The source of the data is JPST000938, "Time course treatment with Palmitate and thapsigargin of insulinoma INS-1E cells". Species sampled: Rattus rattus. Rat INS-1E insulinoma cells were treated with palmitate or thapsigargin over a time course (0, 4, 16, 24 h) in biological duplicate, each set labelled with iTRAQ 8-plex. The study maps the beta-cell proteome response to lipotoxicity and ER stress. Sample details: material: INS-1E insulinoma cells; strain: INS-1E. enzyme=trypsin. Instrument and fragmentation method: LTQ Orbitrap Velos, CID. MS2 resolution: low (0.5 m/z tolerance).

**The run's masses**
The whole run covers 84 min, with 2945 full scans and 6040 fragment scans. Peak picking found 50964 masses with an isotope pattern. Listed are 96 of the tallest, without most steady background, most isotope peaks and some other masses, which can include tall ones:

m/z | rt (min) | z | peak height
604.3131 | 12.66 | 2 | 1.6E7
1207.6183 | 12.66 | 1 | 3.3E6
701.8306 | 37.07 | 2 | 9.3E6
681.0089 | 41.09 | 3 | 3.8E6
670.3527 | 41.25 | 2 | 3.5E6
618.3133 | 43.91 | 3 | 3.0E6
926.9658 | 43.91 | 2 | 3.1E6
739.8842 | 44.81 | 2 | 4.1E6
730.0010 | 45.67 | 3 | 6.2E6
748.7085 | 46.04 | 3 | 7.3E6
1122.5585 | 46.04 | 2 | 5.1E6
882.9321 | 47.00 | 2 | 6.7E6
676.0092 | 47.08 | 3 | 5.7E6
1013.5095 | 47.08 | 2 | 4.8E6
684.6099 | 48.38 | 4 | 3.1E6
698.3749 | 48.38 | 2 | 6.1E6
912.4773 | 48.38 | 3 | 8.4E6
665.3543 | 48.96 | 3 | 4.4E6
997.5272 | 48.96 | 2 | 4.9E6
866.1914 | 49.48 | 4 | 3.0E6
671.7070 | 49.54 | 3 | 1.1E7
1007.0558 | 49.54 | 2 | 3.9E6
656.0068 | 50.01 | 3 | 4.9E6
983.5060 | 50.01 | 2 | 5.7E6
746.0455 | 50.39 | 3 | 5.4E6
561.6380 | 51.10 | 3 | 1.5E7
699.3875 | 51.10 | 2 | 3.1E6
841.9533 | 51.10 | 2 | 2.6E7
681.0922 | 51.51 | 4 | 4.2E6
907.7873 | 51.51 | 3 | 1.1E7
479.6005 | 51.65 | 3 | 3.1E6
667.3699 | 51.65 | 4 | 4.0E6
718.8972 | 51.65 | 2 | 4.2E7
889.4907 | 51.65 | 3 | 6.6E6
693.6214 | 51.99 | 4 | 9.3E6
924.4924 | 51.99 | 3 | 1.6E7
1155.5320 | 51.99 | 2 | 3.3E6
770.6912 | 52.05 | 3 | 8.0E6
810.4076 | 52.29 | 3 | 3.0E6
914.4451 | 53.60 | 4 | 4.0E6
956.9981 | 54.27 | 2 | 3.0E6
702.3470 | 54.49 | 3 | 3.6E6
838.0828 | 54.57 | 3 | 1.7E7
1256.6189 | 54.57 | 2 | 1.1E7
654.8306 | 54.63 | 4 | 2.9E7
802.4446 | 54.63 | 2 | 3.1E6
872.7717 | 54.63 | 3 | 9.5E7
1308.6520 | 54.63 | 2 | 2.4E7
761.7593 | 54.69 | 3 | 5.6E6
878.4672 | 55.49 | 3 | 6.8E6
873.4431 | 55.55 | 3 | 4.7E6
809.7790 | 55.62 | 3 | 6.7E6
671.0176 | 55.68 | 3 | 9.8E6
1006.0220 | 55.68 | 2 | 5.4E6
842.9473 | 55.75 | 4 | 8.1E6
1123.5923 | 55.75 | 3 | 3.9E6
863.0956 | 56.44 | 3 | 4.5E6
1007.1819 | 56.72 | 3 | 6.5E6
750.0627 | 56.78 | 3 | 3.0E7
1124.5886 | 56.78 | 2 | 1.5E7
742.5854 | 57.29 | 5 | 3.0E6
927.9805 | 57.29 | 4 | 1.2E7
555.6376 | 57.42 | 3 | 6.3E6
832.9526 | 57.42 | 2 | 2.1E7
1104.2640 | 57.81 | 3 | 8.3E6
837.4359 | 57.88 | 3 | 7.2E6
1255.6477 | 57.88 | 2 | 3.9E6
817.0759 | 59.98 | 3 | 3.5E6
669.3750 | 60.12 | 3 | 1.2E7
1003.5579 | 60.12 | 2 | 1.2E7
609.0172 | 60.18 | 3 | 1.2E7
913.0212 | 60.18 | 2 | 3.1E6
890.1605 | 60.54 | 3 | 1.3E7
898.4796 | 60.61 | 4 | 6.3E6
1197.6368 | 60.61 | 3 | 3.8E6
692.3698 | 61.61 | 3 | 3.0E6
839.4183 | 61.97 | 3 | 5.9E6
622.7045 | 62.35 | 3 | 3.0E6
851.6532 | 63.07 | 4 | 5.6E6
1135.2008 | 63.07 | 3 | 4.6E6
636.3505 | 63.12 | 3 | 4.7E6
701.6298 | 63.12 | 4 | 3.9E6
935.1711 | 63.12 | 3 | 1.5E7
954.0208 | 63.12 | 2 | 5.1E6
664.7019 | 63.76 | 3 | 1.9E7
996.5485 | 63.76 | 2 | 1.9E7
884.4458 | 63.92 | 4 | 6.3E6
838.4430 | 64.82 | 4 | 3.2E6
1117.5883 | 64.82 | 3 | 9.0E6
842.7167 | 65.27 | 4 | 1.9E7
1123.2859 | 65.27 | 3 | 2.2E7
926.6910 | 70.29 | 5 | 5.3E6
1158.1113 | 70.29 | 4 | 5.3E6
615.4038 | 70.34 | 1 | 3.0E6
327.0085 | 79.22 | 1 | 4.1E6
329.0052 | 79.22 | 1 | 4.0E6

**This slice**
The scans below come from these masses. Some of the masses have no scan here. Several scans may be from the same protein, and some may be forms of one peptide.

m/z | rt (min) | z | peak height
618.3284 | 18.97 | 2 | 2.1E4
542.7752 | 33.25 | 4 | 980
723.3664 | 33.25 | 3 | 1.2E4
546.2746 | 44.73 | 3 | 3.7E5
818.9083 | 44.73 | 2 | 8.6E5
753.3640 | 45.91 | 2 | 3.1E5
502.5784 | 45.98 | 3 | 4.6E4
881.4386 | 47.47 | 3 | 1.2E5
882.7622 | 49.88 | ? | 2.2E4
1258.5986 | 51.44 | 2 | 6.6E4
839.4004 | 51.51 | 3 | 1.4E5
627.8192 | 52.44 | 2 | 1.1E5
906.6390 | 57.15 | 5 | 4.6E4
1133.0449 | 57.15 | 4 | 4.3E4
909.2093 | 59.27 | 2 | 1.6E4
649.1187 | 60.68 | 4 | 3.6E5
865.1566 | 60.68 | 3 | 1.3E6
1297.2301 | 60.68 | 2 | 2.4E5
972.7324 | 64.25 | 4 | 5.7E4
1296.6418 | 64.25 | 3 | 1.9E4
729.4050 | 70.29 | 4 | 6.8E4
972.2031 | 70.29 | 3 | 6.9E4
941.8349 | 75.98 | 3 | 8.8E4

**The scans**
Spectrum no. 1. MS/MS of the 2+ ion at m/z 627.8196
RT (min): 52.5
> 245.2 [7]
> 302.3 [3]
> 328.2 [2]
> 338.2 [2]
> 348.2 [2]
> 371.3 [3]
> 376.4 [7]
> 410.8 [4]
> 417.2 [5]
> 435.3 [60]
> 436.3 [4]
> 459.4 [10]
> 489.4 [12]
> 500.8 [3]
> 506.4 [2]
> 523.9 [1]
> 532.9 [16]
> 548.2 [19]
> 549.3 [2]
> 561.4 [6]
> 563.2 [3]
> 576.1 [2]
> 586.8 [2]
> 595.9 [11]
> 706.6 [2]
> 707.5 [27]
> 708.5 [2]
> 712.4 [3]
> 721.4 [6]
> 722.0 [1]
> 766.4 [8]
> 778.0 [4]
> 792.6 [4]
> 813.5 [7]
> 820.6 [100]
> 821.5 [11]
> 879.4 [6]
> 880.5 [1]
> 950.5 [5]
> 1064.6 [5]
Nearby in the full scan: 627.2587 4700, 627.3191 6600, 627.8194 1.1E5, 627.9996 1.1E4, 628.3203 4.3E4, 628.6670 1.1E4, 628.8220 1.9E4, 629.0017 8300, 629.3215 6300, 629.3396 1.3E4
Fragment ions: y_3 = 338.2; b_1 = 376.4; y_4-H2O = 417.2; y_4 = 435.3; y_4 M+1 = 436.3; b_2 = 489.4; y_5 = 548.2; y_5 M+1 = 549.3; b_3 = 707.5; b_3 M+1 = 708.5; y_6 = 766.4; a_4 = 792.6; b_4 = 820.6; b_4 M+1 = 821.5; y_7 = 879.4; y_7 M+1 = 880.5; b_6 = 1064.6
Peptide: (+304.21)-ALW(+31.99)LPM(+15.99)GD
Match confidence: 0.90

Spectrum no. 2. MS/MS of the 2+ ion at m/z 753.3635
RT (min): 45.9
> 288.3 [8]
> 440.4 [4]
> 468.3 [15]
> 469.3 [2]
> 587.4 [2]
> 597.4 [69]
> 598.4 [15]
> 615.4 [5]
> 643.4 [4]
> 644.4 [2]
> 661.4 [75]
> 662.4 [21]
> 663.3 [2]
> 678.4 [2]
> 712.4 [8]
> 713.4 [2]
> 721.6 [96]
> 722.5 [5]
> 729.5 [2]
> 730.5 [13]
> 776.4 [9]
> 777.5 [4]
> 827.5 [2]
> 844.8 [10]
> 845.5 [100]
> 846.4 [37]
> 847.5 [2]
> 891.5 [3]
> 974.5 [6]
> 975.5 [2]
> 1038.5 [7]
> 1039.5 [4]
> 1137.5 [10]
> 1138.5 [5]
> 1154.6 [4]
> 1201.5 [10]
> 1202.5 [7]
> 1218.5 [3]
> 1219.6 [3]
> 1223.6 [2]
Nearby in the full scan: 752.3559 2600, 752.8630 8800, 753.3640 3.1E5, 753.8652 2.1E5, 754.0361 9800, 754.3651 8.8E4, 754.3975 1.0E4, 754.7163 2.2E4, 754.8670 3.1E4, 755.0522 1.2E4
Fragment ions: y_2 = 288.3; a_1 = 440.4; b_1 = 468.3; b_1 M+1 = 469.3; a_2 = 587.4; b_2-H2O = 597.4; b_2-H2O M+1 = 598.4; b_2 = 615.4; y_5-H2O = 643.4; y_5 = 661.4; y_5 M+1 = 662.4; b_3-H2O = 712.4; b_3 = 730.5; y_6 = 776.4; y_6 M+1 = 777.5; b_4-H2O = 827.5; b_4 = 845.5; b_4 M+1 = 846.4; y_7 = 891.5; y_8 = 1038.5; y_8 M+1 = 1039.5; b_7 = 1218.5
Peptide: (+304.21)-YFDDPM(+15.99)ELR
Match confidence: 0.99

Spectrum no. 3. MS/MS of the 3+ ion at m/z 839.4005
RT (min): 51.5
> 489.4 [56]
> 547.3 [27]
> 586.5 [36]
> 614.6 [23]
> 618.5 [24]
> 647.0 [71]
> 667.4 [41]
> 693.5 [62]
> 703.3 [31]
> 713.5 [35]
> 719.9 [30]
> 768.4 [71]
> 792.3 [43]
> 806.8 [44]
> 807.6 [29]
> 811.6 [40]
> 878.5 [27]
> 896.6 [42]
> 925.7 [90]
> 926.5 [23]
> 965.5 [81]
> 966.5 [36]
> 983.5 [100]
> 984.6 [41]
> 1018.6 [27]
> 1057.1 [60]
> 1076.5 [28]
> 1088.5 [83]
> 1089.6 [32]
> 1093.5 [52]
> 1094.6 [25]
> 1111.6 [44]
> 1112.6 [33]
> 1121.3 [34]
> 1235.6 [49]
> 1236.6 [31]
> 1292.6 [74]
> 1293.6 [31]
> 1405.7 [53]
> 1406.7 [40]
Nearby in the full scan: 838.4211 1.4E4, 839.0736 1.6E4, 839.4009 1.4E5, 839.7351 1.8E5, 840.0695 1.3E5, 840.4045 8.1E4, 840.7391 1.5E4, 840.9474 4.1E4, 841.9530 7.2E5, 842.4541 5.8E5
Fragment ions: b_2 = 489.4; y_9-H2O++ = 547.3; b_8++ = 618.5; b_9++ = 647.0; y_5 = 667.4; b_10++ = 703.3; y_6 = 768.4; y_7-H2O = 878.5; y_7 = 896.6; b_14++ = 925.7; y_8 = 983.5; y_8 M+1 = 984.6; b_7 = 1088.5; b_7 M+1 = 1089.6; y_9 = 1111.6; y_9 M+1 = 1112.6; b_17++ = 1121.3; b_8 = 1235.6; b_8 M+1 = 1236.6; b_9 = 1292.6; b_9 M+1 = 1293.6; b_10 = 1405.7; b_10 M+1 = 1406.7
Peptide: (+304.21)-AISSDM(+15.99)YFGIQSQTDFETR
Match confidence: 0.99

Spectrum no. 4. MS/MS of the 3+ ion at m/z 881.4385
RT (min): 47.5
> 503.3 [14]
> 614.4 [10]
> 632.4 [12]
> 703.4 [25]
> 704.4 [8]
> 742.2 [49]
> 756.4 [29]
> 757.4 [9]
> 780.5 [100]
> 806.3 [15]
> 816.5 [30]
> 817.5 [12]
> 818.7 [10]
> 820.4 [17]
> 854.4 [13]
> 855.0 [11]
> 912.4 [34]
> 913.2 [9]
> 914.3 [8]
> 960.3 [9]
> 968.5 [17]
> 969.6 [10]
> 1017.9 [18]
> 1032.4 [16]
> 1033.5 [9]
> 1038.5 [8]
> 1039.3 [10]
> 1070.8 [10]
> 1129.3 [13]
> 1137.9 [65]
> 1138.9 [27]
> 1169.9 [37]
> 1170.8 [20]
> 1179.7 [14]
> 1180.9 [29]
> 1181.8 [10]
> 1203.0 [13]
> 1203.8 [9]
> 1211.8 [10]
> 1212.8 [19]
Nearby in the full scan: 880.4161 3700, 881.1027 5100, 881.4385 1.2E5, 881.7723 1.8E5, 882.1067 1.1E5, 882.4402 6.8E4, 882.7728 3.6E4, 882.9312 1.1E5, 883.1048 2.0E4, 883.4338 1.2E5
Fragment ions: y_4 = 503.3; y_5 = 632.4; y_6 = 703.4; y_6 M+1 = 704.4; y_16+++ = 742.2; b_17+++ or y_17+++ = 780.5; y_11++ = 806.3; y_7 = 816.5; y_7 M+1 = 817.5; b_6 = 820.4; y_13++ = 912.4; b_8 = 1032.4; b_8 M+1 = 1033.5; b_15++ = 1070.8; y_17++ = 1169.9
Peptide: (+42.01)-M(+15.99)DDREDLVYQAK(+304.21)LAEQAER
Match confidence: 0.90

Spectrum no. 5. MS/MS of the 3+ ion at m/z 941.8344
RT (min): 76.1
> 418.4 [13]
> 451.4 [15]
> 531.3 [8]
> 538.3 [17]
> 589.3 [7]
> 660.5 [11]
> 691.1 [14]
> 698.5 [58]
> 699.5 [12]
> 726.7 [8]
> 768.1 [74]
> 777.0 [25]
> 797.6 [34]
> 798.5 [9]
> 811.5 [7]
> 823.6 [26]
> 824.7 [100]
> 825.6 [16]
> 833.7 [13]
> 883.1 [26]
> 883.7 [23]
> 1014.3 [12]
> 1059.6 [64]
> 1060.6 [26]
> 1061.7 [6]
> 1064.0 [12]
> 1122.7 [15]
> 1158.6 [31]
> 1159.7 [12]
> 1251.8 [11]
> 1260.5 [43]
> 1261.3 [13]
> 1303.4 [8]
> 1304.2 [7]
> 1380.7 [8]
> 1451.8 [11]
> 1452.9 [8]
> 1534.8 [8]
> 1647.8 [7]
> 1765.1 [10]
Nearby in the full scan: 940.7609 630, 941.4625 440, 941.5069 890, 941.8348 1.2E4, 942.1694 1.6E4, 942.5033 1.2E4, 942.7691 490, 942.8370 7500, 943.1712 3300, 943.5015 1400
Fragment ions: b_1 = 418.4; y_1 = 451.4; b_2 = 531.3; y_2 = 538.3; b_3 = 660.5; b_9++ = 691.1; y_3 = 698.5; y_3 M+1 = 699.5; b_10++ = 726.7; b_11-H2O++ = 768.1; b_11++ = 777.0; y_4 = 797.6; y_4 M+1 = 798.5; b_4 = 823.6; b_12-H2O++ = 824.7; b_12++ = 833.7; b_13++ = 883.1; b_15++ = 1014.3; y_6 = 1059.6; y_6 M+1 = 1060.6; b_16++ = 1064.0; b_7 = 1122.7; y_7 = 1158.6; y_7 M+1 = 1159.7; b_8 = 1251.8; b_9 = 1380.7; b_10 = 1451.8; b_10 M+1 = 1452.9; b_11-H2O = 1534.8; b_13 = 1765.1
Peptide: (+304.21)-IIEYIGEEEATLVDFVC(+57.02)SK(+304.21)
Match confidence: 0.99

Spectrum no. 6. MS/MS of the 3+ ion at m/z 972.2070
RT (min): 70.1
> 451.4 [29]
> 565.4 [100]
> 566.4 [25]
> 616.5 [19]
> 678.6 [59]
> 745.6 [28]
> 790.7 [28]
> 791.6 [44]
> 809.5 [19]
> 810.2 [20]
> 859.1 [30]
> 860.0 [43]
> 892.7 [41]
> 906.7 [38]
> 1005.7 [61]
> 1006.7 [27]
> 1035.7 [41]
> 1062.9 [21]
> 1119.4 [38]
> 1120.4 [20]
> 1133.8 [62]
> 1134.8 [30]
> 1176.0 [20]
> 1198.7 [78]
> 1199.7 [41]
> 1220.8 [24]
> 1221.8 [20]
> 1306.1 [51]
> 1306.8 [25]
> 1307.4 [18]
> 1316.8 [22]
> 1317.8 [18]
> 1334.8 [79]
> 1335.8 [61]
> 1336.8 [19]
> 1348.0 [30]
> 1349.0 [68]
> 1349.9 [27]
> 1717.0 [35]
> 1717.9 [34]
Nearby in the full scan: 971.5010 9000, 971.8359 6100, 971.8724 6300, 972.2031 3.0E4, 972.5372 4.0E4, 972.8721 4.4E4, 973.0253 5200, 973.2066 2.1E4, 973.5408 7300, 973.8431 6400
Fragment ions: y_1 = 451.4; y_2 = 565.4; y_2 M+1 = 566.4; b_3 = 616.5; y_3 = 678.6; b_4 = 745.6; y_4 = 791.6; b_12++ = 809.5; b_13++ = 859.1; b_5 = 892.7; y_5 = 906.7; y_6 = 1035.7; b_16++ = 1062.9; b_17++ = 1119.4; b_7 = 1133.8; b_7 M+1 = 1134.8; b_18++ = 1176.0; y_7 = 1198.7; b_8 = 1220.8; b_8 M+1 = 1221.8; b_9-H2O = 1316.8; b_9 = 1334.8; b_9 M+1 = 1335.8; b_13 = 1717.0; b_13 M+1 = 1717.9
Peptide: (+304.21)-IVVEFLQSNPDAVYEDLINK(+304.21)
Match confidence: 0.99

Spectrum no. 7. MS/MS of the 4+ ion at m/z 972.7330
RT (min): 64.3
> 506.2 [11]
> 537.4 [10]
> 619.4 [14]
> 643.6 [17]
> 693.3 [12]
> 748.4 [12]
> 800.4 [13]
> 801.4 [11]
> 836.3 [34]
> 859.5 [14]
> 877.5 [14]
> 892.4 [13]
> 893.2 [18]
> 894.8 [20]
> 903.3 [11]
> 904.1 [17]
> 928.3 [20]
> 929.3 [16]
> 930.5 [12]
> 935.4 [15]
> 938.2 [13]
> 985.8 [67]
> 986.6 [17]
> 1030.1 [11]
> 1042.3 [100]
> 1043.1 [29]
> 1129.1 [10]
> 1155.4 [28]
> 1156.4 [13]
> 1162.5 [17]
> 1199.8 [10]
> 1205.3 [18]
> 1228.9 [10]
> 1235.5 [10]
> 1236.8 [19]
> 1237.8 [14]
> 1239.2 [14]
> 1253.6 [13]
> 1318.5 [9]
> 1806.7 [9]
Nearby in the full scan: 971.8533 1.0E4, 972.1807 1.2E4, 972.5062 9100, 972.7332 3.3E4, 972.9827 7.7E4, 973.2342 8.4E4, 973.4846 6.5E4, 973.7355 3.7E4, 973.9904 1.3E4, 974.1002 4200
Fragment ions: y_4 = 506.2; b_7++ = 537.4; y_5 = 619.4; b_9++ = 643.6; b_10++ = 693.3; y_6 = 748.4; b_13++ = 836.3; y_7-H2O = 859.5; y_7 = 877.5; b_14++ = 892.4; y_14++ = 903.3; b_15++ = 928.3; b_16++ = 985.8; b_17++ = 1042.3; b_19++ = 1155.4; y_10-H2O = 1235.5; b_20++ = 1236.8; y_10 = 1253.6; b_21++ = 1318.5
Peptide: (+304.21)-RLGALEEPDVTGQLADLPEYYSW(+31.99)AEELTETR
Match confidence: 0.85
Close rivals: something unlisted, 0.15

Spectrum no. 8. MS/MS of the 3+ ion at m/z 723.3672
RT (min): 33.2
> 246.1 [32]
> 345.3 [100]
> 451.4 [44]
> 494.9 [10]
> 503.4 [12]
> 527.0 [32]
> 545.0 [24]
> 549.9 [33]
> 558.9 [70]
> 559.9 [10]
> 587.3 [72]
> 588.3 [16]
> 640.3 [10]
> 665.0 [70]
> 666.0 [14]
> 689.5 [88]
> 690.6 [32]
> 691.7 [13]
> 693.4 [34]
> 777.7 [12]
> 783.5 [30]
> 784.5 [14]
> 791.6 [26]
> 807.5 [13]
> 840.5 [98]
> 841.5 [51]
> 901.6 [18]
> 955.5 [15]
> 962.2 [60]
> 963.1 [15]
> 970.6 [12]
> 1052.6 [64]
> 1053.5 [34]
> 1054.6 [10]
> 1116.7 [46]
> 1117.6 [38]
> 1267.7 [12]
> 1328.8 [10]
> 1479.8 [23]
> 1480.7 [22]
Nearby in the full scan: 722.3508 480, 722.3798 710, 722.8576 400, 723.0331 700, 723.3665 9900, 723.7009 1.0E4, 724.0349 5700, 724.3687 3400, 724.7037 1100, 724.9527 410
Fragment ions: y_2 = 246.1; b_3++ = 345.3; b_5++ = 451.4; b_6++ = 494.9; y_10++ = 527.0; b_7++ = 558.9; y_5 = 587.3; y_5 M+1 = 588.3; b_9++ = 665.0; b_3 = 689.5; b_3 M+1 = 690.6; b_10++ = 693.4; y_7 = 783.5; y_7 M+1 = 784.5; b_12++ = 791.6; y_8 = 840.5; y_8 M+1 = 841.5; b_5 = 901.6; y_9 = 955.5; b_15++ = 962.2; b_6-H2O = 970.6; y_10 = 1052.6; y_10 M+1 = 1053.5; b_7 = 1116.7; b_7 M+1 = 1117.6; y_12 = 1267.7; b_9 = 1328.8; y_14 = 1479.8; y_14 M+1 = 1480.7
Peptide: (+304.21)-RLDPDSQPN(+0.98)GPVPEDAR
Match confidence: 0.99

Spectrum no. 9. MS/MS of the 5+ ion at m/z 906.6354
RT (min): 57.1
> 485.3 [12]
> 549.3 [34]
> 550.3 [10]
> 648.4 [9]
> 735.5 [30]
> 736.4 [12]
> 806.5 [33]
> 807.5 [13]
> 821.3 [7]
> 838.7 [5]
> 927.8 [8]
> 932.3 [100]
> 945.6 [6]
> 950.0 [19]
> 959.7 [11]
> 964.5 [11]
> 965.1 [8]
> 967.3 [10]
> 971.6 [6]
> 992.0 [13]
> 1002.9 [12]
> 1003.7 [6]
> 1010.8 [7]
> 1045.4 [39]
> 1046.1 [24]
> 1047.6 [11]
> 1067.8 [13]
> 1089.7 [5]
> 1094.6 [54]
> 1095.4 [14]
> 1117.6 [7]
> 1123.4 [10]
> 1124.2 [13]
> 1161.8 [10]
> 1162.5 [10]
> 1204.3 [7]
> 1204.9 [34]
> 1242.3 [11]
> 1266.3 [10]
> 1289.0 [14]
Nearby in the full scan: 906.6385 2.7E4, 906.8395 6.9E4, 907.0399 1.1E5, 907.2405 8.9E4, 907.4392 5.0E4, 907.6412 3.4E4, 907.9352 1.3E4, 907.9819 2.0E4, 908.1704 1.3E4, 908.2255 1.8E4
Fragment ions: y_5 = 549.3; y_5 M+1 = 550.3; y_6 = 648.4; y_7 = 735.5; y_7 M+1 = 736.4; y_8 = 806.5; y_8 M+1 = 807.5; b_13++ = 838.7; b_15++ = 959.7; b_23+++ = 964.5; b_24+++ or b_16++ = 1002.9; b_25+++ = 1045.4; y_10 = 1047.6; b_17++ = 1067.8; b_26+++ = 1094.6; b_27+++ = 1123.4; b_18++ = 1124.2; b_28+++ = 1161.8; y_11 or y_30+++ = 1162.5; b_29+++ = 1204.3; b_30+++ = 1242.3
Peptide: (+304.21)-NLTANGVASREEEEISELQEDDRDQFSDQLASVGM(+15.99)LGR
Match confidence: 0.90

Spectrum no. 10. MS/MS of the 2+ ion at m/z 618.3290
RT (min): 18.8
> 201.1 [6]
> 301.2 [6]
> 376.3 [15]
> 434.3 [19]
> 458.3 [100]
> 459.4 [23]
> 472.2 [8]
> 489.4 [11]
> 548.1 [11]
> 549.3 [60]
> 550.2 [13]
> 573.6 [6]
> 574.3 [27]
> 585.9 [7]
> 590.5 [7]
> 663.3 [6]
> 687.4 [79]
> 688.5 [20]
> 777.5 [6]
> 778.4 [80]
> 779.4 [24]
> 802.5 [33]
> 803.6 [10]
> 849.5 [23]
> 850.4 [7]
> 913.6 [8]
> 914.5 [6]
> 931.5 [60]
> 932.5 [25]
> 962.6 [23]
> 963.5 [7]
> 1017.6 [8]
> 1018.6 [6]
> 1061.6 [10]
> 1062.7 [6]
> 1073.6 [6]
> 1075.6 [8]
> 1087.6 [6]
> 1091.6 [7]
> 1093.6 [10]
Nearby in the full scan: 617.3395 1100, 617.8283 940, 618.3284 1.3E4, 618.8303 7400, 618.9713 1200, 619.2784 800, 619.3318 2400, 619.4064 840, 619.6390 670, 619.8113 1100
Fragment ions: b_1 = 434.3; y_4 = 458.3; y_4 M+1 = 459.4; b_2 = 549.3; b_2 M+1 = 550.2; b_3 = 663.3; y_6 = 687.4; y_6 M+1 = 688.5; b_4 = 778.4; b_4 M+1 = 779.4; y_7 = 802.5; y_7 M+1 = 803.6; b_5 = 849.5; b_5 M+1 = 850.4; b_6 = 962.6; b_6 M+1 = 963.5; b_7 = 1061.6; b_7 M+1 = 1062.7
Peptide: (+304.21)-EDNDALVR
Match confidence: 0.99

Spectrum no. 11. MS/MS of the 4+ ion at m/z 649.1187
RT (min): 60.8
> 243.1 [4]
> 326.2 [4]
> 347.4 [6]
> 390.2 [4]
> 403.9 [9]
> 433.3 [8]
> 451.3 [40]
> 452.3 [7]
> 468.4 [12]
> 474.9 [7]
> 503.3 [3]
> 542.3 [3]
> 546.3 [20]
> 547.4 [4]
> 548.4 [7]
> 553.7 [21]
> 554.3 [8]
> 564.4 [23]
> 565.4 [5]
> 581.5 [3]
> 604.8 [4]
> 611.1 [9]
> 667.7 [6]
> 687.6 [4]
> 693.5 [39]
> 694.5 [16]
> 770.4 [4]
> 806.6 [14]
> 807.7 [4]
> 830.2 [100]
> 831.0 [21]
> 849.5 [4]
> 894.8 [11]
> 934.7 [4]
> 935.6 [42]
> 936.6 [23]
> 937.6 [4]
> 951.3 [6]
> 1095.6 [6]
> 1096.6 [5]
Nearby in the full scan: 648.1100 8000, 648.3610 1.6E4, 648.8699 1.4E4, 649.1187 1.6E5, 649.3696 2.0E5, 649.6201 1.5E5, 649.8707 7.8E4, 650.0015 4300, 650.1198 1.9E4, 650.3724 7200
Fragment ions: b_4++ = 403.9; b_1 = 433.3; y_1 = 451.3; y_1 M+1 = 452.3; b_5++ = 468.4; b_2 = 546.3; y_7++ = 553.7; y_2 = 564.4; y_2 M+1 = 565.4; y_8++ = 611.1; y_9++ = 667.7; b_9++ = 687.6; y_3 or b_3 = 693.5; b_4 = 806.6; b_4 M+1 = 807.7; y_12++ = 830.2; y_13++ = 894.8; b_5 = 935.6; b_5 M+1 = 936.6
Peptide: (+304.21)-QLFLEPEVLDPESVELK(+304.21)
Match confidence: 0.99

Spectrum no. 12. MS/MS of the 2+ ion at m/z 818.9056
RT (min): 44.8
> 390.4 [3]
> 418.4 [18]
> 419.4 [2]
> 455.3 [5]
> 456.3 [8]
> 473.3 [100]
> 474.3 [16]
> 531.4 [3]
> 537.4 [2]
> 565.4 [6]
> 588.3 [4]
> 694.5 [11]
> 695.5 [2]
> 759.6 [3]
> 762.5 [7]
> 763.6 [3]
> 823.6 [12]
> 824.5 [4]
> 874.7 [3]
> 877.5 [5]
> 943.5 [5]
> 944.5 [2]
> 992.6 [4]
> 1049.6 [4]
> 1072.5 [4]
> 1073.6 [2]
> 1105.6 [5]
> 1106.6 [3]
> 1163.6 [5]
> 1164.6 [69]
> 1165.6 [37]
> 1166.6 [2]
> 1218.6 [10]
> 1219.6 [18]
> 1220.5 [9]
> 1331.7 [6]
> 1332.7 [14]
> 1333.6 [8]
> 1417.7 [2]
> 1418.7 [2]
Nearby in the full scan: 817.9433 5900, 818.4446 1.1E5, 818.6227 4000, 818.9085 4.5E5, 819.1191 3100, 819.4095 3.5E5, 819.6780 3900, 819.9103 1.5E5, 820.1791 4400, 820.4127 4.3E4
Fragment ions: a_1 = 390.4; b_1 = 418.4; b_1 M+1 = 419.4; y_4-H2O = 455.3; y_4-NH3 = 456.3; y_4 = 473.3; y_4 M+1 = 474.3; a_2 = 537.4; b_2 = 565.4; y_5 = 588.3; b_3 = 694.5; b_3 M+1 = 695.5; b_4 = 823.6; b_4 M+1 = 824.5; y_8 = 943.5; y_8 M+1 = 944.5; b_6 = 1049.6; y_9 = 1072.5; y_9 M+1 = 1073.6; b_7 = 1164.6; b_7 M+1 = 1165.6; y_10 = 1219.6; y_10 M+1 = 1220.5; b_9-NH3 = 1331.7
Peptide: (+304.21)-LFEEPEDPSNR
Match confidence: 0.99

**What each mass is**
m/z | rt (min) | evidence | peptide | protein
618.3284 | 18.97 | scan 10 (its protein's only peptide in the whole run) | (+304.21)-EDNDALVR | Kit (rests on one peptide)
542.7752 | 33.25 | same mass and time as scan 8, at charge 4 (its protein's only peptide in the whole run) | (+304.21)-RLDPDSQPN(+0.98)GPVPEDAR | Protein FAM246A-like (A0A8I6AW96) (rests on one peptide)
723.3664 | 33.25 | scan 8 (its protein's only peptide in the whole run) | (+304.21)-RLDPDSQPN(+0.98)GPVPEDAR | Protein FAM246A-like (A0A8I6AW96) (rests on one peptide)
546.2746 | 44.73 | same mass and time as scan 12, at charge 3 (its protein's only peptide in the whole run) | (+304.21)-LFEEPEDPSNR | Ppp2r2a (or a close relative) (rests on one peptide)
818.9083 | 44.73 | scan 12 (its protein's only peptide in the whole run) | (+304.21)-LFEEPEDPSNR | Ppp2r2a (or a close relative) (rests on one peptide)
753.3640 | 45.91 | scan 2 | (+304.21)-YFDDPM(+15.99)ELR | Arfgap3
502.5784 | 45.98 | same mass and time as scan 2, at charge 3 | (+304.21)-YFDDPM(+15.99)ELR | Arfgap3
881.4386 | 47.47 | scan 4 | (+42.01)-M(+15.99)DDREDLVYQAK(+304.21)LAEQAER | Ywhae
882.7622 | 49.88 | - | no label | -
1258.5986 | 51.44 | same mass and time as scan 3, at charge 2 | (+304.21)-AISSDM(+15.99)YFGIQSQTDFETR | Arfgap3
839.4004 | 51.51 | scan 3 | (+304.21)-AISSDM(+15.99)YFGIQSQTDFETR | Arfgap3
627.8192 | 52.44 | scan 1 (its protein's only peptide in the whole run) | (+304.21)-ALW(+31.99)LPM(+15.99)GD | Aldh16a1 (rests on one peptide)
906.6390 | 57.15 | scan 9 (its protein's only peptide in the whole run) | (+304.21)-NLTANGVASREEEEISELQEDDRDQFSDQLASVGM(+15.99)LGR | Xpo4 (rests on one peptide)
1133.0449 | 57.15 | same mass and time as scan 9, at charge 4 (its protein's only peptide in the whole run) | (+304.21)-NLTANGVASREEEEISELQEDDRDQFSDQLASVGM(+15.99)LGR | Xpo4 (rests on one peptide)
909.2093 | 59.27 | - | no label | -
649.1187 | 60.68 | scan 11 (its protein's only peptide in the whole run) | (+304.21)-QLFLEPEVLDPESVELK(+304.21) | Fen1 (rests on one peptide)
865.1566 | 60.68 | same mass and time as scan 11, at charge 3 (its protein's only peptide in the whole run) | (+304.21)-QLFLEPEVLDPESVELK(+304.21) | Fen1 (rests on one peptide)
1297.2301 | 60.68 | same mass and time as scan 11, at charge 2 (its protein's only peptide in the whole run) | (+304.21)-QLFLEPEVLDPESVELK(+304.21) | Fen1 (rests on one peptide)
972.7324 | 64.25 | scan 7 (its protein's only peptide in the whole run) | (+304.21)-RLGALEEPDVTGQLADLPEYYSW(+31.99)AEELTETR | Skic2 (rests on one peptide)
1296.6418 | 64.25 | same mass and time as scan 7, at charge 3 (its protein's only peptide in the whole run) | (+304.21)-RLGALEEPDVTGQLADLPEYYSW(+31.99)AEELTETR | Skic2 (rests on one peptide)
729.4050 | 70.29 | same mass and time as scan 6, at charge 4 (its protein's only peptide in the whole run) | (+304.21)-IVVEFLQSNPDAVYEDLINK(+304.21) | Dnmt1 (rests on one peptide)
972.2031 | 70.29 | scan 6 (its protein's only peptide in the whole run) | (+304.21)-IVVEFLQSNPDAVYEDLINK(+304.21) | Dnmt1 (rests on one peptide)
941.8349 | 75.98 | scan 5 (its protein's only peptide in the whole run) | (+304.21)-IIEYIGEEEATLVDFVC(+57.02)SK(+304.21) | Rbm25 (rests on one peptide)

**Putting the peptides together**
- Scans 2 and 3: 2 peptides of ADP-ribosylation factor GTPase-activating protein 3 (Arfgap3, Q4KLN7, Rattus norvegicus). These scans cover residues 365-373 and 435-453 of its 525 residues.